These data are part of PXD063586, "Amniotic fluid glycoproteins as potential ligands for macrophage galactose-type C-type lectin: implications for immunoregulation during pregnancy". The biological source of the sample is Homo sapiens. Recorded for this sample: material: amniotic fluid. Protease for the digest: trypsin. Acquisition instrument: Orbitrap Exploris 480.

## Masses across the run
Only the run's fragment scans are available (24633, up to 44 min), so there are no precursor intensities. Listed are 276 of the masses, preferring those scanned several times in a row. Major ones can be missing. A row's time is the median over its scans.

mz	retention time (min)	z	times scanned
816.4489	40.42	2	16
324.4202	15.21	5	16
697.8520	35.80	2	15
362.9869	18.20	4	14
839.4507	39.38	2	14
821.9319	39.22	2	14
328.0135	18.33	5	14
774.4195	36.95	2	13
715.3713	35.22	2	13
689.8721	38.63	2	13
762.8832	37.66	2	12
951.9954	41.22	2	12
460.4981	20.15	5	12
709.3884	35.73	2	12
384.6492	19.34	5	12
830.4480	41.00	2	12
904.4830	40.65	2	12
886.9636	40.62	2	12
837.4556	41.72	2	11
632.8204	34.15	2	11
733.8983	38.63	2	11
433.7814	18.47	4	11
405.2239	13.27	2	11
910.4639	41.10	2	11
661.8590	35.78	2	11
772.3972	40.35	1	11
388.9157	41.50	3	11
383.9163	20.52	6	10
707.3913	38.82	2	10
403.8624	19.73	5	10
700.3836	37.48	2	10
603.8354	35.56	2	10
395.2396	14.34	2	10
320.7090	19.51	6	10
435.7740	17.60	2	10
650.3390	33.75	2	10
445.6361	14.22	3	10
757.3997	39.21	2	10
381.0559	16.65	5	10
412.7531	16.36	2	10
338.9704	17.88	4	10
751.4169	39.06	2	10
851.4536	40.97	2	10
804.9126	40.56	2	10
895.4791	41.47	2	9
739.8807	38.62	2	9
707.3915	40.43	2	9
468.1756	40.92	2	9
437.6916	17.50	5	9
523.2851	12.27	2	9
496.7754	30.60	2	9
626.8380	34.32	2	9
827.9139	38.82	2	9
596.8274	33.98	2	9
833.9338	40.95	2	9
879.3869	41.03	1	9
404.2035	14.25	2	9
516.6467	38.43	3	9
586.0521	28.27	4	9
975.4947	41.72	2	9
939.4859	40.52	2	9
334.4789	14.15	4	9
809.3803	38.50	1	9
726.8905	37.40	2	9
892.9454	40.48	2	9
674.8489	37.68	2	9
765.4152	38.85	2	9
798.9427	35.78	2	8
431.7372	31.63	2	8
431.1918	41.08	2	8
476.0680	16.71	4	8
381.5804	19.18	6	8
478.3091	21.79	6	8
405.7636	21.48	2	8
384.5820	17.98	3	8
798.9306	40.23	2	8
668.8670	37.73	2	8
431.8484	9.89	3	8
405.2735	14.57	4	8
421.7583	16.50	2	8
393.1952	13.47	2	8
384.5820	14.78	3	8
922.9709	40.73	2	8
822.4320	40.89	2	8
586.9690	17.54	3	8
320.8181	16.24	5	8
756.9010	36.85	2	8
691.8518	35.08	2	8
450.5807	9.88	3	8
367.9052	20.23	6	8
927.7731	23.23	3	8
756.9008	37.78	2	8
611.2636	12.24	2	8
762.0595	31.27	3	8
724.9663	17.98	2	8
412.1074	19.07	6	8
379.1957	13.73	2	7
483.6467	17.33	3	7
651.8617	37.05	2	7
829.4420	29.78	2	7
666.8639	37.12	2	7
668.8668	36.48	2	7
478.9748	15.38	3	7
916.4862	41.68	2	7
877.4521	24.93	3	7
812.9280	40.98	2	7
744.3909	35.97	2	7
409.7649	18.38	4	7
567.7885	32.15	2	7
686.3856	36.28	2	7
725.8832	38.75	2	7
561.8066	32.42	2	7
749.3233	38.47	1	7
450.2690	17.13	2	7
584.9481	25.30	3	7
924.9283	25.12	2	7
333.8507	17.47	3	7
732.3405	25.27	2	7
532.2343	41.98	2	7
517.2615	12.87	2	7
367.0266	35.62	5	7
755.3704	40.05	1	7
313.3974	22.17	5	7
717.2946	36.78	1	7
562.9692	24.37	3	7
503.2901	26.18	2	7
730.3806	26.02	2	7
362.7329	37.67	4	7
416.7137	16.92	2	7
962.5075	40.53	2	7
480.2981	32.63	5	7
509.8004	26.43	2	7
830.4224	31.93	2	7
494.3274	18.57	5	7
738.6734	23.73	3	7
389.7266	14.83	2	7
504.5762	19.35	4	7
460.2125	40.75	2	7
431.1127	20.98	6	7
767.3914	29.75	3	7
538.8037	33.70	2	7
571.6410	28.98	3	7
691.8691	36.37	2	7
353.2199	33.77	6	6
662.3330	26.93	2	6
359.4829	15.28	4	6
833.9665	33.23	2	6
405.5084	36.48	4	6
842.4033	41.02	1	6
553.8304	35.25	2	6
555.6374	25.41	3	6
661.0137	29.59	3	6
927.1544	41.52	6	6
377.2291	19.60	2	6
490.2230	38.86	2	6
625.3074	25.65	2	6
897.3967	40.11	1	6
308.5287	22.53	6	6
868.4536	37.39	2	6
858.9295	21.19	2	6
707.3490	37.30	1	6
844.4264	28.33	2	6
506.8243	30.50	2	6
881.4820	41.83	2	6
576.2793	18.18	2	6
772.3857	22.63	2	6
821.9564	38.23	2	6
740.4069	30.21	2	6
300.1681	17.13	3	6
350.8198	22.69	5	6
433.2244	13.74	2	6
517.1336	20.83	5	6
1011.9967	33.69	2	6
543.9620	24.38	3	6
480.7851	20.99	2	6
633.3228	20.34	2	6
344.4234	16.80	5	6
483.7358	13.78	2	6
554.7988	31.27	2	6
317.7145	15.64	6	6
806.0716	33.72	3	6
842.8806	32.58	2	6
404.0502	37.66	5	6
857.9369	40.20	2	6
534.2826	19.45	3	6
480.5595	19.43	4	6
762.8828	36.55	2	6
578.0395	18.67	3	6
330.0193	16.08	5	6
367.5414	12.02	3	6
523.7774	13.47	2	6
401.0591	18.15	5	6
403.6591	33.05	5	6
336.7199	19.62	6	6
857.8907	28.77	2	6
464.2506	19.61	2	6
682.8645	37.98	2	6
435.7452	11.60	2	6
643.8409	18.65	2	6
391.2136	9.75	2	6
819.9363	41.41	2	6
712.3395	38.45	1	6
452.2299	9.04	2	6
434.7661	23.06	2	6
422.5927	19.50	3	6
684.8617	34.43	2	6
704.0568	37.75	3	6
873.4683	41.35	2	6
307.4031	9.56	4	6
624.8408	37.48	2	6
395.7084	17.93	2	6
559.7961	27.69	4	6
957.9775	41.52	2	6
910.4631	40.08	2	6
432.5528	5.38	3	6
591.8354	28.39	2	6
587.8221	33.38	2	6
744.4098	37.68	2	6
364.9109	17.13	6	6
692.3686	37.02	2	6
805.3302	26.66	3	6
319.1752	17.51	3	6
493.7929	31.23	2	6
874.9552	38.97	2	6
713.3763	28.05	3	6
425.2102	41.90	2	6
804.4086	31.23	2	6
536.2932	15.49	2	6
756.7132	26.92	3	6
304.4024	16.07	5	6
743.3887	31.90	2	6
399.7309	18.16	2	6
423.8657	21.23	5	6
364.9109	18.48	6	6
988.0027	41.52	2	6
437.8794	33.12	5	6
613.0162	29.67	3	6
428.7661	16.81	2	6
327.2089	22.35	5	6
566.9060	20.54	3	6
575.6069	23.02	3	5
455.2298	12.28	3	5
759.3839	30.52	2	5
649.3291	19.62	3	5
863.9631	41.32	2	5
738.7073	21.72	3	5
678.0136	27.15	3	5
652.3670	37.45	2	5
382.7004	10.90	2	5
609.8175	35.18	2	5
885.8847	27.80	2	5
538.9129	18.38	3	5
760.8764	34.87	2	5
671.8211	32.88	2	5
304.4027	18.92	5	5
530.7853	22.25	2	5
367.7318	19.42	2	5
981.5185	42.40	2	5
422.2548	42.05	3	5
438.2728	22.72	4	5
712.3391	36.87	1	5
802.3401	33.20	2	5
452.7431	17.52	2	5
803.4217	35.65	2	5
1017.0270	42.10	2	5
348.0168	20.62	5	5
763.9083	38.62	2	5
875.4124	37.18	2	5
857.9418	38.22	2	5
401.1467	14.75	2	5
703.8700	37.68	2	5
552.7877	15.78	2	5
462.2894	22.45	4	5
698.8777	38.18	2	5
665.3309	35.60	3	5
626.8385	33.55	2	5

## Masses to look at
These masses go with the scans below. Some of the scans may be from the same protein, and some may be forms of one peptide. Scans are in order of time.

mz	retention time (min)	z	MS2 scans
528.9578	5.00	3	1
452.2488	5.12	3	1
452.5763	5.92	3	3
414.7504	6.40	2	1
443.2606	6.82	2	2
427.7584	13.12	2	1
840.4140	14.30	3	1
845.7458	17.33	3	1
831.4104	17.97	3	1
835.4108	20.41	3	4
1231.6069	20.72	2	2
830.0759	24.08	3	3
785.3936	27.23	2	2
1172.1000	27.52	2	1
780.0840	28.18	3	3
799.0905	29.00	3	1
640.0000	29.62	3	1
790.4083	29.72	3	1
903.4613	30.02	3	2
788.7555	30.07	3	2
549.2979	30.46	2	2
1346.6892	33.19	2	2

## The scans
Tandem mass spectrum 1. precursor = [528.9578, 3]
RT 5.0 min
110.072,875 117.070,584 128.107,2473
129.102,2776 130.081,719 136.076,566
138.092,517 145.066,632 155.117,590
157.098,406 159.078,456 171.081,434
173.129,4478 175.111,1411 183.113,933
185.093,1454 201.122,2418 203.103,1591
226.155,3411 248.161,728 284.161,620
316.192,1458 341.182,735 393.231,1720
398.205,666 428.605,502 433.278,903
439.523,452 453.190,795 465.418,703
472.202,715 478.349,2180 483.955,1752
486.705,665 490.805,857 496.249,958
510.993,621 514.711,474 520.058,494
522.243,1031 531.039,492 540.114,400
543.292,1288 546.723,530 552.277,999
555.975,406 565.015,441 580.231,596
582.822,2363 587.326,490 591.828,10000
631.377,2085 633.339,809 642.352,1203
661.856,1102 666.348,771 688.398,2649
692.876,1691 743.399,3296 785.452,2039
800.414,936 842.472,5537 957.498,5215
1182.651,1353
Interpreted peaks:
- 591.828: y11^2
- 173.129: a2
- 743.399: y14^2
- 129.102: y1-H2O
- 201.122: b2
- 582.822: y11-H2O^2
- 631.377: y6
- 785.452: y8
- 393.231: y8^2
- 692.876: y13^2
- 203.103: internal TT
- 316.192: y6^2
- 185.093: internal TT-H2O
- 1182.651: y11
- 642.352: y12^2
- 552.277: internal PK[Carboxymethyl]NGP
- 800.414: b7
- 183.113: b2-H2O
- 248.161: y2
- 398.205: internal PK[Carboxymethyl]N
- 284.161: b3-H2O
Rank 1: VTTTPK[Carboxymethyl]NGPGPTKTK [speculative, 25%]

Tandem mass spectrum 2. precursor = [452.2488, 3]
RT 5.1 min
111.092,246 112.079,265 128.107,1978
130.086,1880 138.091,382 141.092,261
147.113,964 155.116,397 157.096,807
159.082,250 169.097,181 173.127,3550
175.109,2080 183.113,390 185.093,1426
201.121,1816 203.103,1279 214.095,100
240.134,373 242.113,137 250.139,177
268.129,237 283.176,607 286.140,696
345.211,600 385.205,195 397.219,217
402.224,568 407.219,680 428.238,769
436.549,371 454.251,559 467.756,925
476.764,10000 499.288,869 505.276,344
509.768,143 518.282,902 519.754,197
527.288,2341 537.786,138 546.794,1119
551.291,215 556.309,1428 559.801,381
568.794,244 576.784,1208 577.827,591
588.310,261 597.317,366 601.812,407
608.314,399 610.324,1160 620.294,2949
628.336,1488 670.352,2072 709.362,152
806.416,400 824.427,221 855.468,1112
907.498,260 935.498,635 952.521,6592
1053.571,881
Interpreted peaks:
- 476.764: y9^2
- 952.521: y9
- 173.127: a2
- 527.288: y10^2
- 175.109: internal TT-CO
- 670.352: y7
- 130.086: y1-NH3
- 201.121: b2
- 628.336: y12^2
- 556.309: y6
- 185.093: internal TT-H2O
- 203.103: internal TT
- 855.468: y8
- 147.113: y1
- 467.756: y9-H2O^2
- 518.282: y10-H2O^2
- 1053.571: y10
- 499.288: y5
- 428.238: y8^2
- 935.498: b9-H2O
- 283.176: internal PK[Carbamidomethyl]
- 345.211: y3
- 608.314: internal PK[Carbamidomethyl]NGPG
- 183.113: b2-H2O
- 397.219: internal PK[Carbamidomethyl]N
- 551.291: internal PK[Carbamidomethyl]NGP
- 385.205: b4-H2O
Rank 1: VTTTPK[Carbamidomethyl]NGPGPTK [good, 90%]

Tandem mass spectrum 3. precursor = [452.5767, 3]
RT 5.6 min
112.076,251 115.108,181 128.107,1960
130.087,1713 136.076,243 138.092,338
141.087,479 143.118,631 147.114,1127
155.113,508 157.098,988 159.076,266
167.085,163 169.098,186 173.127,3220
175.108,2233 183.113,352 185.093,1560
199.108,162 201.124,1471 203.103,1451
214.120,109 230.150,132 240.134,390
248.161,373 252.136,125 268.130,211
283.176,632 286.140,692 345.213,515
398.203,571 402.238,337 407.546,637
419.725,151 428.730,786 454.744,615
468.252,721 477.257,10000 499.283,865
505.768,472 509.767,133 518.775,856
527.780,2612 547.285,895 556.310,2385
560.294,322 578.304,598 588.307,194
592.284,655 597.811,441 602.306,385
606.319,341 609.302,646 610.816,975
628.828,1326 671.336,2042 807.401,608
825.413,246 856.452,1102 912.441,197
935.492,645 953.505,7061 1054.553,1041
Compared with scan 2, the neutral mass is about 0.98 Da heavier. Shared peaks include that scan's b2, y1, y3, y5 and y6. Moved by the same mass, divided by the ion's charge: that scan's y8 to 856.452, y8^2 to 428.730, y9 to 953.505, y9^2 to 477.257, y10 to 1054.553.
Interpreted peaks:
- 477.257: y9^2
- 953.505: y9
- 173.127: a2
- 527.780: y10^2
- 556.310: y6
- 175.108: internal TT-CO
- 130.087: y1-NH3
- 185.093: internal TT-H2O
- 201.124: b2
- 203.103: internal TT
- 628.828: y12^2
- 147.114: y1
- 856.452: y8
- 1054.553: y10
- 499.283: y5
- 518.775: y10-H2O^2
- 428.730: y8^2
- 468.252: y9-H2O^2
- 609.302: internal PK[Carboxymethyl]NGPG
- 935.492: y9-H2O
- 578.304: y11^2
- 398.203: internal PK[Carboxymethyl]N
- 345.213: y3
- 248.161: y2
- 183.113: b2-H2O
- 402.238: y4
- 199.108: internal TP
- 419.725: y8-H2O^2
- 230.150: y2-H2O
- 252.136: internal PGP
Rank 1: VTTTPK[Carboxymethyl]NGPGPTK [fair, 75%]

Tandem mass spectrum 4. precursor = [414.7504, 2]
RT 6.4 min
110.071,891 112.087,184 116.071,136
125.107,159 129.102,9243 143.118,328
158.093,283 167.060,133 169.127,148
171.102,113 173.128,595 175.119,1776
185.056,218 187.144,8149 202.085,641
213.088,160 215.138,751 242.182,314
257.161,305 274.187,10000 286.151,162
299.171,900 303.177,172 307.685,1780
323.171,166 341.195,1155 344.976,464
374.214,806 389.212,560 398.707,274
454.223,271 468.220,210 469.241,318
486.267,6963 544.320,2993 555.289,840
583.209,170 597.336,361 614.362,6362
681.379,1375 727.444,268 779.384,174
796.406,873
Interpreted peaks:
- 274.187: y2
- 187.144: a2
- 486.267: y4
- 614.362: y5
- 307.685: y5^2
- 175.119: y1
- 299.171: y5-NH3^2
- 215.138: b2
- 389.212: y3
- 597.336: y5-NH3
- 469.241: y4-NH3
- 257.161: y2-NH3
- 158.093: y1-NH3
- 727.444: y6
- 112.087: immonium R-NH3
- 213.088: internal PD
Rank 1: TIKPDVR [firm, 99%]

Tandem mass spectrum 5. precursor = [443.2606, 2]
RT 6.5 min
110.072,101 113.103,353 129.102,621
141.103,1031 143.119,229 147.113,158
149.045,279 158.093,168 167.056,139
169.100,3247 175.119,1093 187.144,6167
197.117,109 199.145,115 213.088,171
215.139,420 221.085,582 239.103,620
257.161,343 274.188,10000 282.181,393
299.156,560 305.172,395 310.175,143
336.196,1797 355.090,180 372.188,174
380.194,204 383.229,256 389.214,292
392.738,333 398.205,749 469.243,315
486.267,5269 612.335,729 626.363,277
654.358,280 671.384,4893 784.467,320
Against scan 4, this peptide measures about 57.02 Da heavier. Recurring here: scan 4's b2, y1, y2, y3 and y4. Shifted by that mass, divided by the ion's charge: scan 4's y5 to 671.384, y5^2 to 336.196, y6 to 784.467.
Interpreted peaks:
- 274.188: y2
- 187.144: a2
- 486.267: y4
- 671.384: y5
- 336.196: y5^2
- 175.119: y1
- 398.205: internal K[Carbamidomethyl]PD
- 612.335: b5
- 215.139: b2
- 257.161: y2-NH3
- 392.738: y6^2
- 784.467: y6
- 469.243: y4-NH3
- 389.214: y3
- 654.358: y5-NH3
- 383.229: b3-NH3
- 372.188: y3-NH3
- 213.088: internal PD
- 158.093: y1-NH3
Rank 1: TIK[Carbamidomethyl]PDVR [good, 90%]

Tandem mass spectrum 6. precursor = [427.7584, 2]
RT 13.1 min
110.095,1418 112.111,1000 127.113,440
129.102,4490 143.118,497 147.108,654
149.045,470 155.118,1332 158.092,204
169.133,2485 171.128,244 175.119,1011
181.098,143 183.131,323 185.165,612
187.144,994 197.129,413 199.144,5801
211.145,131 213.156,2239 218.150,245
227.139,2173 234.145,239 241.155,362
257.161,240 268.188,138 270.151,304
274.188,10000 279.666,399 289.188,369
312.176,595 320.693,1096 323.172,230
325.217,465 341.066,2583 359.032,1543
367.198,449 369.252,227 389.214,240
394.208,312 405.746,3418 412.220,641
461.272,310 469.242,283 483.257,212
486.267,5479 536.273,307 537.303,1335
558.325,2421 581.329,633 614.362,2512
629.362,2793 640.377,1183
Against scan 4, the neutral mass is about 26.02 Da heavier. Shared peaks include that scan's y1, y2, y3, y4 and y5. Moved by the same mass: that scan's b2 to 241.155.
Interpreted peaks:
- 274.188: y2
- 486.267: y4
- 614.362: y5
- 175.119: y1
- 581.329: b5
- 241.155: b2
- 469.242: y4-NH3
- 257.161: y2-NH3
- 389.214: y3
- 369.252: b3
- 158.092: y1-NH3
Rank 1: [Delta:H(2)C(2)]-TIKPDVR [good, 85%]

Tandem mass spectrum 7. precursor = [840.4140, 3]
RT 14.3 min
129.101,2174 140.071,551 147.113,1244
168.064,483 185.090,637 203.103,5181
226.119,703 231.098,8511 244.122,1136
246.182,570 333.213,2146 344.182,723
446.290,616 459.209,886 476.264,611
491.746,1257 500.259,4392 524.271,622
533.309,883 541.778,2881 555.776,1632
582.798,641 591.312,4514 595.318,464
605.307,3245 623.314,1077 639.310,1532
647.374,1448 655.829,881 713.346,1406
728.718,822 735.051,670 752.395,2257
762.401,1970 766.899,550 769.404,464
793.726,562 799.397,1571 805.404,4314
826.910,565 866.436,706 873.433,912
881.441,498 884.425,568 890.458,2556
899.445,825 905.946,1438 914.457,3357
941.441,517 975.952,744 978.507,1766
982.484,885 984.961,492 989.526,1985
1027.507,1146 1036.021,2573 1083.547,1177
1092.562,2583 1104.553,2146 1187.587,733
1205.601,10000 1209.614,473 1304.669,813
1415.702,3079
Interpreted peaks:
- 1205.601: y11
- 231.098: b2
- 203.103: a2
- 890.458: y8
- 129.101: y1-H2O
- 333.213: y3
- 1104.553: y10
- 989.526: y9
- 762.401: y7
- 647.374: y6
- 147.113: y1
- 873.433: y8-NH3
- 459.209: b4
- 899.445: b8
- 1304.669: y12
- 1187.587: y11-H2O
- 344.182: b3
- 246.182: y2
- 881.441: b8-H2O
- 984.961: b17-H2O^2
Rank 1: TEIDKPSQM[Carbamidomethyl]QVTDVQDNSISVK [fair, 70%]

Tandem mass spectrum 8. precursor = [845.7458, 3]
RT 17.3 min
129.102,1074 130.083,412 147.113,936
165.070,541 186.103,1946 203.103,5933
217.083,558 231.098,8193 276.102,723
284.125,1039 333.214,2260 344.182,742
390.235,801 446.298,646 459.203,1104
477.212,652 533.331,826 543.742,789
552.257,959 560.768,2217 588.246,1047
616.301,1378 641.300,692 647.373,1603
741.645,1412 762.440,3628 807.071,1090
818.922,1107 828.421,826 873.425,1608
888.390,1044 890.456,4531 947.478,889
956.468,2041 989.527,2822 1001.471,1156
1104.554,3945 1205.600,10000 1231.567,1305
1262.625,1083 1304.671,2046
Interpreted peaks:
- 1205.600: y11
- 231.098: b2
- 203.103: a2
- 890.456: y8
- 1104.554: y10
- 989.527: y9
- 333.214: y3
- 1304.671: y12
- 956.468: b8
- 873.425: y8-NH3
- 647.373: y6
- 1231.567: b10
- 129.102: y1-H2O
- 588.246: internal PSQM[Oxidation]Q
- 552.257: b9^2
- 147.113: y1
- 533.331: y5
- 543.742: b9-NH3^2
- 344.182: b3
- 276.102: internal QM[Oxidation]
- 446.298: y4
- 217.083: internal TD
Rank 1: TEIDK[Carbamidomethyl]PSQM[Oxidation]QVTDVQDNSISVK [fair, 65%] / TEID[Carbamidomethyl]KPSQM[Oxidation]QVTDVQDNSISVK [speculative, 5%]

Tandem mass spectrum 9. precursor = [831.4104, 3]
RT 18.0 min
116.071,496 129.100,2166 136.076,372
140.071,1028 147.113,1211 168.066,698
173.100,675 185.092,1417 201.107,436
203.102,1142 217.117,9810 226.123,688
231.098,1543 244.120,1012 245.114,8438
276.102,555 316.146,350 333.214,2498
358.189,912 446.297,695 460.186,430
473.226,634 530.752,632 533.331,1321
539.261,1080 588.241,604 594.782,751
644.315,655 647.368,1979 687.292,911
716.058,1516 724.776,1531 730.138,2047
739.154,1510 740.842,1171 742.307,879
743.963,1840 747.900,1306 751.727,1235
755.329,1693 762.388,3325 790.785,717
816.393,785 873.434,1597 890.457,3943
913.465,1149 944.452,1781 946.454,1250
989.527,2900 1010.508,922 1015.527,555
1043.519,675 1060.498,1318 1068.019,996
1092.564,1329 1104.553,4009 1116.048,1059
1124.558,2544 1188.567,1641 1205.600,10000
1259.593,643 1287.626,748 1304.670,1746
Interpreted peaks:
- 1205.600: y11
- 217.117: a2
- 245.114: b2
- 1104.553: y10
- 890.457: y8
- 989.527: y9
- 1124.558: y20^2
- 333.214: y3
- 647.368: y6
- 1304.670: y12
- 1188.567: b10
- 873.434: y8-NH3
- 185.092: internal PS
- 1092.564: y20-CH4SO^2
- 533.331: y5
- 1060.498: b9
- 946.454: y17^2
- 147.113: y1
- 913.465: b8
- 1116.048: y20-NH3^2
- 1068.019: y19^2
- 1010.508: y18^2
- 594.782: b10^2
- 1287.626: b11
- 446.297: y4
- 644.315: b11^2
- 473.226: b4
- 530.752: b9^2
- 588.241: internal PSQM[Oxidation]Q
- 276.102: internal QM[Oxidation]
- 460.186: internal PSQM[Oxidation]
Rank 1: TE[Methyl]IDKPSQM[Oxidation]QVTDVQDNSISVK [good, 85%]

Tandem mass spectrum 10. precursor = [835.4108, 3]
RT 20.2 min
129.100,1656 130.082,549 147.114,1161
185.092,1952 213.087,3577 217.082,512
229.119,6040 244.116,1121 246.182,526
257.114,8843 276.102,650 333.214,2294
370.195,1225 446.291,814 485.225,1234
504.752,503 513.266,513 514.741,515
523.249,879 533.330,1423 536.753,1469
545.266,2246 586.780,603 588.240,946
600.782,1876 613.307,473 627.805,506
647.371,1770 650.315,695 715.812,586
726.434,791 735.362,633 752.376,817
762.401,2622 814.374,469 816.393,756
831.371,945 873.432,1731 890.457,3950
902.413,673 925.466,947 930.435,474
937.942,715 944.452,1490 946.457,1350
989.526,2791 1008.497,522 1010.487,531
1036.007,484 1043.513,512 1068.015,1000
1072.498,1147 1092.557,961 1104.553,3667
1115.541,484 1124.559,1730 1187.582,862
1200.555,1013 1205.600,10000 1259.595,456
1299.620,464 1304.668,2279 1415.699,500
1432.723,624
Against scan 9, this peptide measures about 12.00 Da heavier. Shared peaks include that scan's y8, y9, y10, y11, y12, y17^2, y19^2 and y20^2. Moved by the same mass, divided by the ion's charge: scan 9's b2 to 257.114, b4 to 485.225, b8 to 925.466, b9 to 1072.498, b9^2 to 536.753.
Interpreted peaks:
- 1205.600: y11
- 257.114: b2
- 229.119: a2
- 890.457: y8
- 1104.553: y10
- 989.526: y9
- 762.401: y7
- 333.214: y3
- 1304.668: y12
- 185.092: internal PS
- 600.782: b10^2
- 647.371: y6
- 873.432: y8-NH3
- 1124.559: y20^2
- 536.753: b9^2
- 533.330: y5
- 946.457: y17^2
- 485.225: b4
- 370.195: b3
- 147.114: y1
- 1072.498: b9
- 1200.555: b10
- 1068.015: y19^2
- 1092.557: y20-CH4SO^2
- 925.466: b8
- 588.240: internal PSQM[Oxidation]Q
- 1187.582: y11-H2O
- 446.291: y4
- 937.942: y17-NH3^2
- 650.315: b11^2
- 276.102: internal QM[Oxidation]
- 1432.723: y13
- 246.182: y2
- 1008.497: b9-CH4SO
- 217.082: internal TD
- 1415.699: y13-NH3
- 1115.541: y20-H2O^2
- 1299.620: b11
Rank 1: [Delta:H(2)C(2)]-TEIDKPSQM[Oxidation]QVTDVQDNSISVK [tentative, 50%]

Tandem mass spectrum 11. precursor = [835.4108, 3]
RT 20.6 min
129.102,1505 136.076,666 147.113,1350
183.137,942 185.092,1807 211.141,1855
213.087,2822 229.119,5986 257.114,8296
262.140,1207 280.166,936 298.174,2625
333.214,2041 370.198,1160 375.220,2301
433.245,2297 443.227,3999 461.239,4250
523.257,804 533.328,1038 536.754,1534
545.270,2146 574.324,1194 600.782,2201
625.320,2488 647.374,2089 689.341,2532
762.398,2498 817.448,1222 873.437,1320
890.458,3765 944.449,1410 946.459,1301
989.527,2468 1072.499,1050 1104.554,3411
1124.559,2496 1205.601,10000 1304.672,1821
Against scan 9, this peptide measures about 12.00 Da heavier. Shared peaks include scan 9's y6, y8, y9, y10, y11, y12, y17^2 and y20^2. Shifted by that mass, divided by the ion's charge: scan 9's b2 to 257.114, b9 to 1072.499, b9^2 to 536.754, b10^2 to 600.782.
Interpreted peaks:
- 1205.601: y11
- 257.114: b2
- 229.119: a2
- 890.458: y8
- 1104.554: y10
- 762.398: y7
- 1124.559: y20^2
- 989.527: y9
- 600.782: b10^2
- 647.374: y6
- 333.214: y3
- 1304.672: y12
- 185.092: internal PS
- 536.754: b9^2
- 129.102: y1-H2O
- 147.113: y1
- 873.437: y8-NH3
- 946.459: y17^2
- 370.198: b3
- 1072.499: b9
- 533.328: y5
Rank 1: [Delta:H(2)C(2)]-TEIDKPSQM[Oxidation]QVTDVQDNSISVK [fair, 65%]

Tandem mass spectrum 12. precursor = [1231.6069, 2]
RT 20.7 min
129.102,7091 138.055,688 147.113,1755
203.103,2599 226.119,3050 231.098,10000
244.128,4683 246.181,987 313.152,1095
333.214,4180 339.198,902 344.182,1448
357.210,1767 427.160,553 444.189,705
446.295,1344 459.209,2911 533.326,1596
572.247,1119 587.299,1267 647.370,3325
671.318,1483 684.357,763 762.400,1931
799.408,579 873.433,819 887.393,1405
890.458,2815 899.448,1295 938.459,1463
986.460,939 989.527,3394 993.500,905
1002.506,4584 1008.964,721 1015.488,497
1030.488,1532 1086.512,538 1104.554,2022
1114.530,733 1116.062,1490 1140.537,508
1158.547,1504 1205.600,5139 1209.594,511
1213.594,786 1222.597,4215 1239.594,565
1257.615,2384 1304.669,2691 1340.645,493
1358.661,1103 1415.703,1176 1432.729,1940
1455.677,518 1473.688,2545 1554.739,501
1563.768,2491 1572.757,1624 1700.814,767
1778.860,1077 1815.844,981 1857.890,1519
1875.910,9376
Relative to scan 9, this peptide measures about 30.01 Da lighter. The peaks in common include scan 9's y4, y5, y6, y8, y9, y10, y11 and y12. Shifted by that mass: that scan's b9 to 1030.488, b10 to 1158.547, b11 to 1257.615.
Interpreted peaks:
- 231.098: b2
- 1875.910: y17
- 129.102: y1-H2O
- 1205.600: y11
- 244.128: internal DK
- 1002.506: y18^2
- 1222.597: parent-H2O^2
- 333.214: y3
- 989.527: y9
- 647.370: y6
- 459.209: b4
- 890.458: y8
- 1304.669: y12
- 203.103: a2
- 1473.688: b13
- 1563.768: y14
- 1257.615: b11
- 1104.554: y10
- 1432.729: y13
- 762.400: y7
- 147.113: y1
- 1572.757: b14
- 533.326: y5
- 1030.488: b9
- 1857.890: y17-H2O
- 1158.547: b10
- 671.318: b12-NH3^2
- 938.459: y17^2
- 344.182: b3
- 446.295: y4
- 899.448: b8
- 587.299: b5
- 1415.703: y13-NH3
- 572.247: internal PSQMQ
- 1358.661: b12
- 313.152: internal PSQ
- 1778.860: y16
- 246.181: y2
- 1815.844: b16
- 993.500: y18-H2O^2
- 873.433: y8-NH3
- 1700.814: b15
- 684.357: b6
- 1008.964: b18^2
- 444.189: internal PSQM
- 1239.594: b11-H2O
- 1455.677: b13-H2O
- 1140.537: b10-H2O
- 1554.739: b14-H2O
- 1340.645: b12-H2O
Rank 1: TEIDKPSQMQVTDVQDNSISVK [firm, 99%]

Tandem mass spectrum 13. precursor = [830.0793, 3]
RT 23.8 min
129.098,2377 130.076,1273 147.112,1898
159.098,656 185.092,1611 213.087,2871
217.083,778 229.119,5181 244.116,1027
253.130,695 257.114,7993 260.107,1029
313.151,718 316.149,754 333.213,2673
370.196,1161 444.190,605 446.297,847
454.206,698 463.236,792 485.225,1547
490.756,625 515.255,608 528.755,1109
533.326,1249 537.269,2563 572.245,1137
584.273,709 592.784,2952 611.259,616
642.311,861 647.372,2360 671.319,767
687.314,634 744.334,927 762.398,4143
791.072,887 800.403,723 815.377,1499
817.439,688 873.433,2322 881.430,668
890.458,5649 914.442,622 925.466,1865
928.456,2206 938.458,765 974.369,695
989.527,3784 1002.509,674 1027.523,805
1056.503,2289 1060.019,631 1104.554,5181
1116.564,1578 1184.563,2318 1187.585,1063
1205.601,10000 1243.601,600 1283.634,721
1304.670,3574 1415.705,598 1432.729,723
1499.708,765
Interpreted peaks:
- 1205.601: y11
- 257.114: b2
- 890.458: y8
- 229.119: a2
- 1104.554: y10
- 762.398: y7
- 989.527: y9
- 1304.670: y12
- 592.784: b10^2
- 333.213: y3
- 647.372: y6
- 873.433: y8-NH3
- 1184.563: b10
- 1056.503: b9
- 147.112: y1
- 925.466: b8
- 185.092: internal PS
- 1116.564: y20^2
- 485.225: b4
- 533.326: y5
- 370.196: b3
- 528.755: b9^2
- 1187.585: y11-H2O
- 260.107: internal QM
- 446.297: y4
- 463.236: b8^2
- 217.083: internal TD
- 671.319: internal PSQMQV
- 938.458: y17^2
- 1499.708: b13
- 316.149: internal VTD
- 1432.729: y13
- 1283.634: b11
- 313.151: internal PSQ
- 584.273: b10-NH3^2
- 1002.509: y18^2
- 1060.019: y19^2
- 444.190: internal PSQM
- 1415.705: y13-NH3
Rank 1: [Delta:H(2)C(2)]-TEIDKPSQMQVTDVQDNSISVK [speculative, 30%]

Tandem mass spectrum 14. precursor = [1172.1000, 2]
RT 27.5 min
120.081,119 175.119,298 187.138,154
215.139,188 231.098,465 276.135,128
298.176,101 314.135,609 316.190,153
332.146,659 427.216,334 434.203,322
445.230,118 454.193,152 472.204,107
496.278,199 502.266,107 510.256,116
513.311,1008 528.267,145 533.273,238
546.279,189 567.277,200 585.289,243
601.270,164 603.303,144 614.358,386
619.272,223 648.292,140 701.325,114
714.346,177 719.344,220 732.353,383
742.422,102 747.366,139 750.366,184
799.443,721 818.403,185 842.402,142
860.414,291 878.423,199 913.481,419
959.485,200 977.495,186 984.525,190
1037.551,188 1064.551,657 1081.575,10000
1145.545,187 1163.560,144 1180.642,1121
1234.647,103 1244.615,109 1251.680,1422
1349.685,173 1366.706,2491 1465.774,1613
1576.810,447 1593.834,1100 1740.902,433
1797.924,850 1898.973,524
Interpreted peaks:
- 1081.575: y10
- 1366.706: y13
- 1465.774: y14
- 1251.680: y12
- 1180.642: y11
- 1593.834: y15
- 513.311: y4
- 1797.924: y17
- 799.443: y7
- 332.146: b3
- 1064.551: y10-NH3
- 314.135: b3-H2O
- 1898.973: y18
- 231.098: b2
- 1576.810: y15-NH3
- 1740.902: y16
- 913.481: y8
- 614.358: y5
- 732.353: b7-H2O
- 427.216: b4-H2O
- 434.203: internal TGFQ
- 175.119: y1
- 860.414: b8-H2O
- 585.289: b6-H2O
- 959.485: b9-H2O
- 878.423: b8
- 984.525: y9
- 546.279: b5
- 215.139: internal TI
- 1145.545: b11-H2O
- 977.495: b9
- 750.366: b7
- 1349.685: y13-NH3
- 528.267: b5-H2O
- 603.303: b6
- 1163.560: b11
- 276.135: internal FQ
- 120.081: immonium F
- 445.230: b4
- 1244.615: b12-H2O
- 1234.647: y12-NH3
- 742.422: y6
Rank 1: TETITGFQVDAVPANGQTPIQR [firm, 99%]

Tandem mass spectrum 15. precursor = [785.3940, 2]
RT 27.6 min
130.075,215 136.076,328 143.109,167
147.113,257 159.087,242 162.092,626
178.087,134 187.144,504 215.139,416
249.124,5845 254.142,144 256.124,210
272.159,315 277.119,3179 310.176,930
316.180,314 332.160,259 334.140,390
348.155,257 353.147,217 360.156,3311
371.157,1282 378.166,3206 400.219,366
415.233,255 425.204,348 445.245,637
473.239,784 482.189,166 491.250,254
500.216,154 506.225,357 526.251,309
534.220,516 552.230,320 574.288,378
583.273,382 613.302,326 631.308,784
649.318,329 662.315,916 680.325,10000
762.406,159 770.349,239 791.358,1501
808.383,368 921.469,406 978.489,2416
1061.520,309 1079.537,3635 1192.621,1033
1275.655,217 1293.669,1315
Interpreted peaks:
- 680.325: y6
- 249.124: a2
- 1079.537: y10
- 360.156: b3-H2O
- 378.166: b3
- 277.119: b2
- 978.489: y9
- 791.358: y7-NH3
- 1293.669: y12
- 371.157: internal PGTD
- 1192.621: y11
- 310.176: y2
- 662.315: y6-H2O
- 473.239: b4-H2O
- 631.308: b6-H2O
- 534.220: internal PGTDY
- 187.144: internal TI-CO
- 215.139: internal TI
- 921.469: y8
- 583.273: y5
- 574.288: b5-H2O
- 808.383: y7
- 400.219: internal TGLQ
- 425.204: y3
- 649.318: b6
- 136.076: immonium Y
- 272.159: internal ITG
- 1061.520: y10-H2O
- 526.251: y4
- 147.113: y1
- 491.250: b4
- 1275.655: y12-H2O
- 762.406: b7
Rank 1: [Delta:H(2)C(2)]-SYTITGLQPGTDYK [fair, 70%]

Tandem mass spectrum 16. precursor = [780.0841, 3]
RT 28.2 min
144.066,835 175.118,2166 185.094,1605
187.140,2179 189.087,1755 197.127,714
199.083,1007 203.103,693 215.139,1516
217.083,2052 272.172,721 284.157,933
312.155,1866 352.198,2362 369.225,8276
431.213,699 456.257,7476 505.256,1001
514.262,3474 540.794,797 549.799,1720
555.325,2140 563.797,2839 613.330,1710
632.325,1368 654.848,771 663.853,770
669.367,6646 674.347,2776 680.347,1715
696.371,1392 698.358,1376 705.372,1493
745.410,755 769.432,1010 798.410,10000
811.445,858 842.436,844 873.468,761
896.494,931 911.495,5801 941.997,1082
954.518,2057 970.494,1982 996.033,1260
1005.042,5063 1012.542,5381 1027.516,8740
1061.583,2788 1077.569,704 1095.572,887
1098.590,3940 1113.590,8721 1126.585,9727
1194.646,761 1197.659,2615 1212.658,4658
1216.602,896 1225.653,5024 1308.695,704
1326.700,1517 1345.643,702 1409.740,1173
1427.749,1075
Interpreted peaks:
- 798.410: y7
- 1126.585: b11
- 1027.516: b10
- 1113.590: y10
- 369.225: y3
- 456.257: y4
- 669.367: y6
- 911.495: y8
- 1012.542: y9
- 1005.042: y19^2
- 1225.653: b12
- 1212.658: y11
- 1098.590: a11
- 514.262: b10^2
- 563.797: b11^2
- 1061.583: y20^2
- 674.347: b6
- 1197.659: a12
- 352.198: y3-NH3
- 175.118: y1
- 555.325: y5
- 954.518: y18^2
- 217.083: b2
- 970.494: b9
- 312.155: b3-H2O
- 189.087: a2
- 613.330: b12^2
- 185.094: internal SP
- 1326.700: b13
- 215.139: internal TL
- 705.372: b14-H2O^2
- 996.033: y19-H2O^2
- 1409.740: b14-H2O
- 941.997: b18^2
- 1427.749: b14
- 505.256: b10-H2O^2
- 1095.572: y10-H2O
- 842.436: b8
- 654.848: b13-H2O^2
- 663.853: b13^2
- 1194.646: y11-H2O
- 272.172: y2
- 197.127: internal TL-H2O
- 1308.695: b13-H2O
- 431.213: b4
- 203.103: internal TT
Rank 1: DTLTSRPAQGVVTTLENVSPPR [firm, 99%]

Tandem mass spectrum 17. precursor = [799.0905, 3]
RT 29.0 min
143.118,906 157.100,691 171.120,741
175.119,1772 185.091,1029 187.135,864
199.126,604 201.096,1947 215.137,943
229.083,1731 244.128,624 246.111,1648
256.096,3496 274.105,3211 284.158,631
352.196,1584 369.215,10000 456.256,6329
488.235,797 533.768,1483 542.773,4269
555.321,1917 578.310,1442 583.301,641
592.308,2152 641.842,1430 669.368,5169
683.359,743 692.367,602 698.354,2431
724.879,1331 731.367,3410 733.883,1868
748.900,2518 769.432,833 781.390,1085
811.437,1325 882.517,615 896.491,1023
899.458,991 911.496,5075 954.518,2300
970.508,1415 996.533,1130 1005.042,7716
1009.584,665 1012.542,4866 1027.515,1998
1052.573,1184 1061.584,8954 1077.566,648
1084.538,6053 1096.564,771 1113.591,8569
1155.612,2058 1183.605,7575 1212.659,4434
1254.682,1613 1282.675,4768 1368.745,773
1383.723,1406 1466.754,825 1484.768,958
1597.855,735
Relative to scan 16, the neutral mass is about 57.02 Da heavier. The peaks in common include that scan's y6, y8, y9, y10, y11, y18^2, y19^2 and y20^2. Shifted by that mass: scan 16's b2 to 274.105, b4 to 488.235, b6 to 731.367, b8 to 899.458, b9 to 1027.515.
Interpreted peaks:
- 1061.584: y20^2
- 1113.591: y10
- 1005.042: y19^2
- 1183.605: b11
- 456.256: y4
- 1084.538: b10
- 669.368: y6
- 911.496: y8
- 1012.542: y9
- 1282.675: b12
- 1212.659: y11
- 542.773: b10^2
- 731.367: b6
- 274.105: b2
- 748.900: y14^2
- 954.518: y18^2
- 592.308: b11^2
- 1155.612: a11
- 1027.515: b9
- 555.321: y5
- 733.883: b14-H2O^2
- 175.119: y1
- 246.111: a2
- 1254.682: a12
- 352.196: y3-NH3
- 533.768: b10-H2O^2
- 641.842: b12^2
- 970.508: b18^2
- 1383.723: b13
- 1052.573: y20-H2O^2
- 996.533: y19-NH3^2
- 781.390: y7-NH3
- 185.091: internal SP
- 899.458: b8
- 1484.768: b14
- 215.137: internal TL
- 1466.754: b14-H2O
- 488.235: b4
- 1368.745: y13
- 1096.564: y10-NH3
- 683.359: b13-H2O^2
- 1597.855: b15
- 583.301: b11-H2O^2
- 284.158: internal VSP
- 692.367: b13^2
Rank 1: D[Carbamidomethyl]TLTSRPAQGVVTTLENVSPPR [tentative, 55%] / [Carbamidomethyl]-DTLTSRPAQGVVTTLENVSPPR [speculative, 15%]

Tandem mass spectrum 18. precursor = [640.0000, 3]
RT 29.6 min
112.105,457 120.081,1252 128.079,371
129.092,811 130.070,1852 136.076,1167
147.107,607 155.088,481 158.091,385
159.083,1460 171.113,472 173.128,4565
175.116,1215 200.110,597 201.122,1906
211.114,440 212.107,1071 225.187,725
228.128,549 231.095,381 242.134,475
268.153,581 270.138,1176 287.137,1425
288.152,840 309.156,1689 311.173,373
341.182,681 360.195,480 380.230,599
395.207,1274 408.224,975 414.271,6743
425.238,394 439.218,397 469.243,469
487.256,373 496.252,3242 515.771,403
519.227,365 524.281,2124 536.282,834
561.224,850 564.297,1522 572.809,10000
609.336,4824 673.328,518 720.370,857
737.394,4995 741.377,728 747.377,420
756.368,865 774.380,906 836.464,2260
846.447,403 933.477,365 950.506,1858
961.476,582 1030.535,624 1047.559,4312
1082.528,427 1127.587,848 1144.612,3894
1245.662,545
Interpreted peaks:
- 572.809: y10^2
- 737.394: y6
- 609.336: y5
- 173.128: a2
- 1047.559: y9
- 1144.612: y10
- 496.252: y4
- 836.464: y7
- 524.281: y9^2
- 201.122: b2
- 950.506: y8
- 309.156: internal PPN
- 564.297: y10-NH3^2
- 287.137: internal SAQ
- 395.207: y3
- 175.116: y1
- 136.076: immonium Y
- 408.224: internal PPNV
- 774.380: b7
- 756.368: b7-H2O
- 720.370: y6-NH3
- 1127.587: y10-NH3
- 288.152: b3
- 536.282: internal PPNVQ
- 341.182: b4-H2O
- 1030.535: y9-NH3
- 1245.662: y11
- 673.328: b6
- 360.195: y6-H2O^2
- 469.243: b5-H2O
- 1082.528: b10
- 515.771: y9-NH3^2
- 158.091: y1-NH3
- 311.173: internal PNV
- 487.256: b5
- 933.477: y8-NH3
Rank 1: SLSAQWTPPNVQLTGYR [firm, 99%]

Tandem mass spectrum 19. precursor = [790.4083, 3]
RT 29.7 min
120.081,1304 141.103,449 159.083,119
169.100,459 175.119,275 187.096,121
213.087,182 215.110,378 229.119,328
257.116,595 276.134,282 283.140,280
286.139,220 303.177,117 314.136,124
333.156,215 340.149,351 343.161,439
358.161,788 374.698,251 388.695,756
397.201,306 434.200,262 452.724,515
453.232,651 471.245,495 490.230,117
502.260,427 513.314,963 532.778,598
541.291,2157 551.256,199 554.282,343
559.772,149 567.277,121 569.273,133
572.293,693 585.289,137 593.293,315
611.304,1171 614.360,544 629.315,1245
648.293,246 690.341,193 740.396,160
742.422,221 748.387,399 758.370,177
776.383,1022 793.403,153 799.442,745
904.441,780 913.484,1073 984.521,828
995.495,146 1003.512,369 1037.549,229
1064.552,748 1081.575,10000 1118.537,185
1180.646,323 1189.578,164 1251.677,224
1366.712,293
Relative to scan 14, the neutral mass is about 26.02 Da heavier. The peaks in common include scan 14's y6, y7, y8, y9, y10, y11, y12 and y13. Moved by the same mass: scan 14's b2 to 257.116, b3 to 358.161, b4 to 471.245, b5 to 572.293, b6 to 629.315.
Interpreted peaks:
- 1081.575: y10
- 541.291: y10^2
- 120.081: immonium F
- 629.315: b6
- 611.304: b6-H2O
- 913.484: y8
- 776.383: b7
- 513.314: y4
- 984.521: y9
- 358.161: b3
- 904.441: b8
- 1064.552: y10-NH3
- 799.442: y7
- 572.293: b5
- 453.232: b4-H2O
- 532.778: y10-NH3^2
- 257.116: b2
- 614.360: y5
- 471.245: b4
- 343.161: internal QVD
- 748.387: a7
- 1003.512: b9
- 340.149: b3-H2O
- 554.282: b5-H2O
- 229.119: a2
- 1180.646: y11
- 1366.712: y13
- 276.134: internal FQ
- 283.140: internal PAN
- 175.119: y1
- 434.200: internal TGFQ
- 1251.677: y12
- 742.422: y6
- 286.139: internal VDA
- 333.156: internal GFQ
- 1118.537: b10
- 758.370: b7-H2O
- 1189.578: b11
- 303.177: y2
- 490.230: internal FQVD
Rank 1: [Delta:H(2)C(2)]-TETITGFQVDAVPANGQTPIQR [fair, 80%]

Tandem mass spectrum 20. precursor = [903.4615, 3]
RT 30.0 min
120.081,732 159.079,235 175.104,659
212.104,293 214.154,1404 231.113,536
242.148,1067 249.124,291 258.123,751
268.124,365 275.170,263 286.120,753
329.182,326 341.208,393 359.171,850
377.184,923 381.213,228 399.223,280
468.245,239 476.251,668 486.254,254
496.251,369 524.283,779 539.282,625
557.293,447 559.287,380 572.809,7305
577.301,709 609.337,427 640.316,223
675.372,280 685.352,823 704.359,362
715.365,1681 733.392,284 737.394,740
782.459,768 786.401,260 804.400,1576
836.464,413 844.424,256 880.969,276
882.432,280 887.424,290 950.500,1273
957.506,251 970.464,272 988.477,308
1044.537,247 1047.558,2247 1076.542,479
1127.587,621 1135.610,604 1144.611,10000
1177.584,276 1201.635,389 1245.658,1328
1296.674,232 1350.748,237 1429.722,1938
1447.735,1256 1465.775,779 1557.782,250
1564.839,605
Compared with scan 18, the neutral mass is about 790.38 Da heavier. Shared peaks include scan 18's y6, y7, y8, y9, y9^2, y10, y10^2 and y11.
Interpreted peaks:
- 1144.611: y10
- 572.809: y10^2
- 1047.558: y9
- 1429.722: y12-H2O
- 715.365: y12-H2O^2
- 214.154: internal QL-CO
- 1245.658: y11
- 950.500: y8
- 1447.735: y12
- 242.148: internal QL
- 377.184: b3
- 359.171: b3-H2O
- 524.283: y9^2
- 737.394: y6
- 120.081: immonium F
- 577.301: b5
- 476.251: b4
- 1127.587: y10-NH3
- 231.113: b2-H2O
- 557.293: internal PTSLSA
- 609.337: y5
- 836.464: y7
- 559.287: b5-H2O
- 496.251: y4
- 329.182: internal TQV
- 212.104: internal PN
- 249.124: b2
- 399.223: internal VTPT
- 844.424: b8-H2O
- 486.254: internal PTSLS
- 957.506: b9-H2O
- 1557.782: y13-H2O
- 1044.537: b10-H2O
Rank 1: FTQVTPTSLSAQW[Oxidation]TPPNVQLTGYR [good, 90%]

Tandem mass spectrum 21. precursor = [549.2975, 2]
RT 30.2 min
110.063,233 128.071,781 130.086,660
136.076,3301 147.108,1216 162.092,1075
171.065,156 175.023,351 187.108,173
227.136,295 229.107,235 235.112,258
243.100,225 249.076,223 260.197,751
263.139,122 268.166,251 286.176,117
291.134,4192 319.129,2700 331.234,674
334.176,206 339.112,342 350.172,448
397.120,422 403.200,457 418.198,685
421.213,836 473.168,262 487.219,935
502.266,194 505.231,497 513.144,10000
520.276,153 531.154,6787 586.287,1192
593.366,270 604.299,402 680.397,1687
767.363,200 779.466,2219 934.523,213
Interpreted peaks:
- 291.134: a2
- 136.076: immonium Y
- 319.129: b2
- 779.466: y7
- 680.397: y6
- 586.287: b5-H2O
- 162.092: a1
- 487.219: b4-H2O
- 260.197: y2
- 418.198: b3
- 331.234: y3
- 130.086: y1-NH3
- 505.231: b4
- 350.172: internal SVY
- 604.299: b5
- 593.366: y5
- 268.166: internal VSV-H2O
- 334.176: internal VYA
- 767.363: b6
- 187.108: internal VS
- 263.139: internal VY
- 286.176: internal VSV
Rank 1: [Delta:H(2)C(2)]-YEVSVYALK [good, 85%]

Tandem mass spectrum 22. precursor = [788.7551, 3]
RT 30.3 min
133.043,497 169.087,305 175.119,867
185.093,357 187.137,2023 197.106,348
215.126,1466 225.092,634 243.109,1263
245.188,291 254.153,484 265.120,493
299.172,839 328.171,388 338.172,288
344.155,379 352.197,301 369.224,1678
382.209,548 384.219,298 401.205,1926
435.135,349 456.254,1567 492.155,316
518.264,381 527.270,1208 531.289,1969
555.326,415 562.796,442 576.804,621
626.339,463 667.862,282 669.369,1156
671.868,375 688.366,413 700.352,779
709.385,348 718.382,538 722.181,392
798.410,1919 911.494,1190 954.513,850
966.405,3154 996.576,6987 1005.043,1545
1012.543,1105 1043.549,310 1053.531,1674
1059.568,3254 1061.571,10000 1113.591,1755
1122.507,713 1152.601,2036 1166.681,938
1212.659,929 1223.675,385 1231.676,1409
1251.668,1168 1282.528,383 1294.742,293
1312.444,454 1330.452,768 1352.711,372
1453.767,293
Relative to scan 16, this peptide measures about 26.01 Da heavier. Recurring here: scan 16's y6, y7, y8, y9, y10, y11, y18^2 and y19^2. Moved by the same mass, divided by the ion's charge: that scan's b10 to 1053.531, b10^2 to 527.270, b11 to 1152.601, b11^2 to 576.804, b12 to 1251.668.
Interpreted peaks:
- 1152.601: b11
- 798.410: y7
- 1113.591: y10
- 369.224: y3
- 1053.531: b10
- 456.254: y4
- 1005.043: y19^2
- 527.270: b10^2
- 911.494: y8
- 1251.668: b12
- 669.369: y6
- 1012.543: y9
- 1212.659: y11
- 175.119: y1
- 954.513: y18^2
- 576.804: b11^2
- 718.382: b14-H2O^2
- 626.339: b12^2
- 555.326: y5
- 1223.675: a12
- 518.264: b10-H2O^2
- 1352.711: b13
- 185.093: internal SP
- 352.197: y3-NH3
- 1453.767: b14
- 338.172: b3-H2O
- 667.862: b13-H2O^2
Rank 1: [Delta:H(2)C(2)]-DTLTSRPAQGVVTTLENVSPPR [fair, 75%]

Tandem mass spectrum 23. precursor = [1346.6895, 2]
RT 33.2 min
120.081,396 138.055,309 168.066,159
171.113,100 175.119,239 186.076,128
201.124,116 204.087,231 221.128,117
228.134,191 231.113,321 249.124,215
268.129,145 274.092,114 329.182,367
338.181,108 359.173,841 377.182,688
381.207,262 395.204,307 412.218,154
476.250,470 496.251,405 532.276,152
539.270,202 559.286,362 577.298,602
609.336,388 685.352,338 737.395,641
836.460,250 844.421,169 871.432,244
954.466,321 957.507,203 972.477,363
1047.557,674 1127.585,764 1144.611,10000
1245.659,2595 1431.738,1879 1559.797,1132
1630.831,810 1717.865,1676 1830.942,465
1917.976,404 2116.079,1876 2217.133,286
Compared with scan 20, the neutral mass is about 16.00 Da lighter. Recurring here: scan 20's b5, y4, y5, y6, y7, y9, y10 and y11. Moved by the same mass: that scan's y12 to 1431.738.
Interpreted peaks:
- 1144.611: y10
- 1245.659: y11
- 1431.738: y12
- 2116.079: y19
- 1717.865: y15
- 1559.797: y13
- 359.173: b3-H2O
- 1630.831: y14
- 1127.585: y10-NH3
- 377.182: b3
- 1047.557: y9
- 737.395: y6
- 577.298: b5
- 476.250: b4
- 1830.942: y16
- 496.251: y4
- 1917.976: y17
- 120.081: immonium F
- 609.336: y5
- 329.182: internal TQV
- 559.286: b5-H2O
- 231.113: b2-H2O
- 395.204: y3
- 2217.133: y20
- 836.460: y7
- 175.119: y1
- 249.124: b2
- 957.507: b9-H2O
- 228.134: internal QV
- 844.421: b8-H2O
- 221.128: a2
- 201.124: internal VT
- 338.181: y2
Rank 1: FTQVTPTSLSAQWTPPNVQLTGYR [firm, 99%]

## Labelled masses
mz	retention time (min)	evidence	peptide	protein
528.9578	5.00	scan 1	VTTTPK[Carboxymethyl]NGPGPTKTK (only a guess)	FN1, if the peptide is right
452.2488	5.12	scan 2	VTTTPK[Carbamidomethyl]NGPGPTK	FN1
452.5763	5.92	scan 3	VTTTPK[Carboxymethyl]NGPGPTK (uncertain)	FN1, if the peptide is right
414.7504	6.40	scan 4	TIKPDVR	FN1
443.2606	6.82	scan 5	TIK[Carbamidomethyl]PDVR	FN1
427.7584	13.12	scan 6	[Delta:H(2)C(2)]-TIKPDVR	FN1
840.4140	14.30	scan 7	TEIDKPSQM[Carbamidomethyl]QVTDVQDNSISVK (uncertain)	FN1, if the peptide is right
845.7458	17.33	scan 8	TEIDK[Carbamidomethyl]PSQM[Oxidation]QVTDVQDNSISVK (uncertain)	FN1, if the peptide is right
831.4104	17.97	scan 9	TE[Methyl]IDKPSQM[Oxidation]QVTDVQDNSISVK	FN1
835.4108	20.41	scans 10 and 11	[Delta:H(2)C(2)]-TEIDKPSQM[Oxidation]QVTDVQDNSISVK (uncertain)	FN1, if the peptide is right
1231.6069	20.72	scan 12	TEIDKPSQMQVTDVQDNSISVK	FN1
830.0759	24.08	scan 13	[Delta:H(2)C(2)]-TEIDKPSQMQVTDVQDNSISVK (only a guess)	FN1, if the peptide is right
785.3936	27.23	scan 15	[Delta:H(2)C(2)]-SYTITGLQPGTDYK (uncertain)	FN1, if the peptide is right
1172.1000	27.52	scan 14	TETITGFQVDAVPANGQTPIQR	FN1
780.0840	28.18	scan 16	DTLTSRPAQGVVTTLENVSPPR	FN1
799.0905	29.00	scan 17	D[Carbamidomethyl]TLTSRPAQGVVTTLENVSPPR (uncertain)	FN1, if the peptide is right
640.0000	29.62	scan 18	SLSAQWTPPNVQLTGYR	FN1
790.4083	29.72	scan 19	[Delta:H(2)C(2)]-TETITGFQVDAVPANGQTPIQR (uncertain)	FN1, if the peptide is right
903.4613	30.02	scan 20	FTQVTPTSLSAQW[Oxidation]TPPNVQLTGYR	FN1
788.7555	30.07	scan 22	[Delta:H(2)C(2)]-DTLTSRPAQGVVTTLENVSPPR (uncertain)	FN1, if the peptide is right
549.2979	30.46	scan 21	[Delta:H(2)C(2)]-YEVSVYALK	FN1
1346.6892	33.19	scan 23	FTQVTPTSLSAQWTPPNVQLTGYR	FN1

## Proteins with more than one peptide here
- Scans 2, 4, 5, 6, 9, 12, 14, 16, 18, 20, 21 and 23: 8 peptides of Fibronectin (FN1, P02751). These scans cover residues 1631-1652, 1665-1677, 1821-1844, 1879-1909 and 1929-1957 of its 2477 residues. Scans 1, 3, 7, 8, 10, 11, 13, 15, 17, 19 and 22 may belong here too.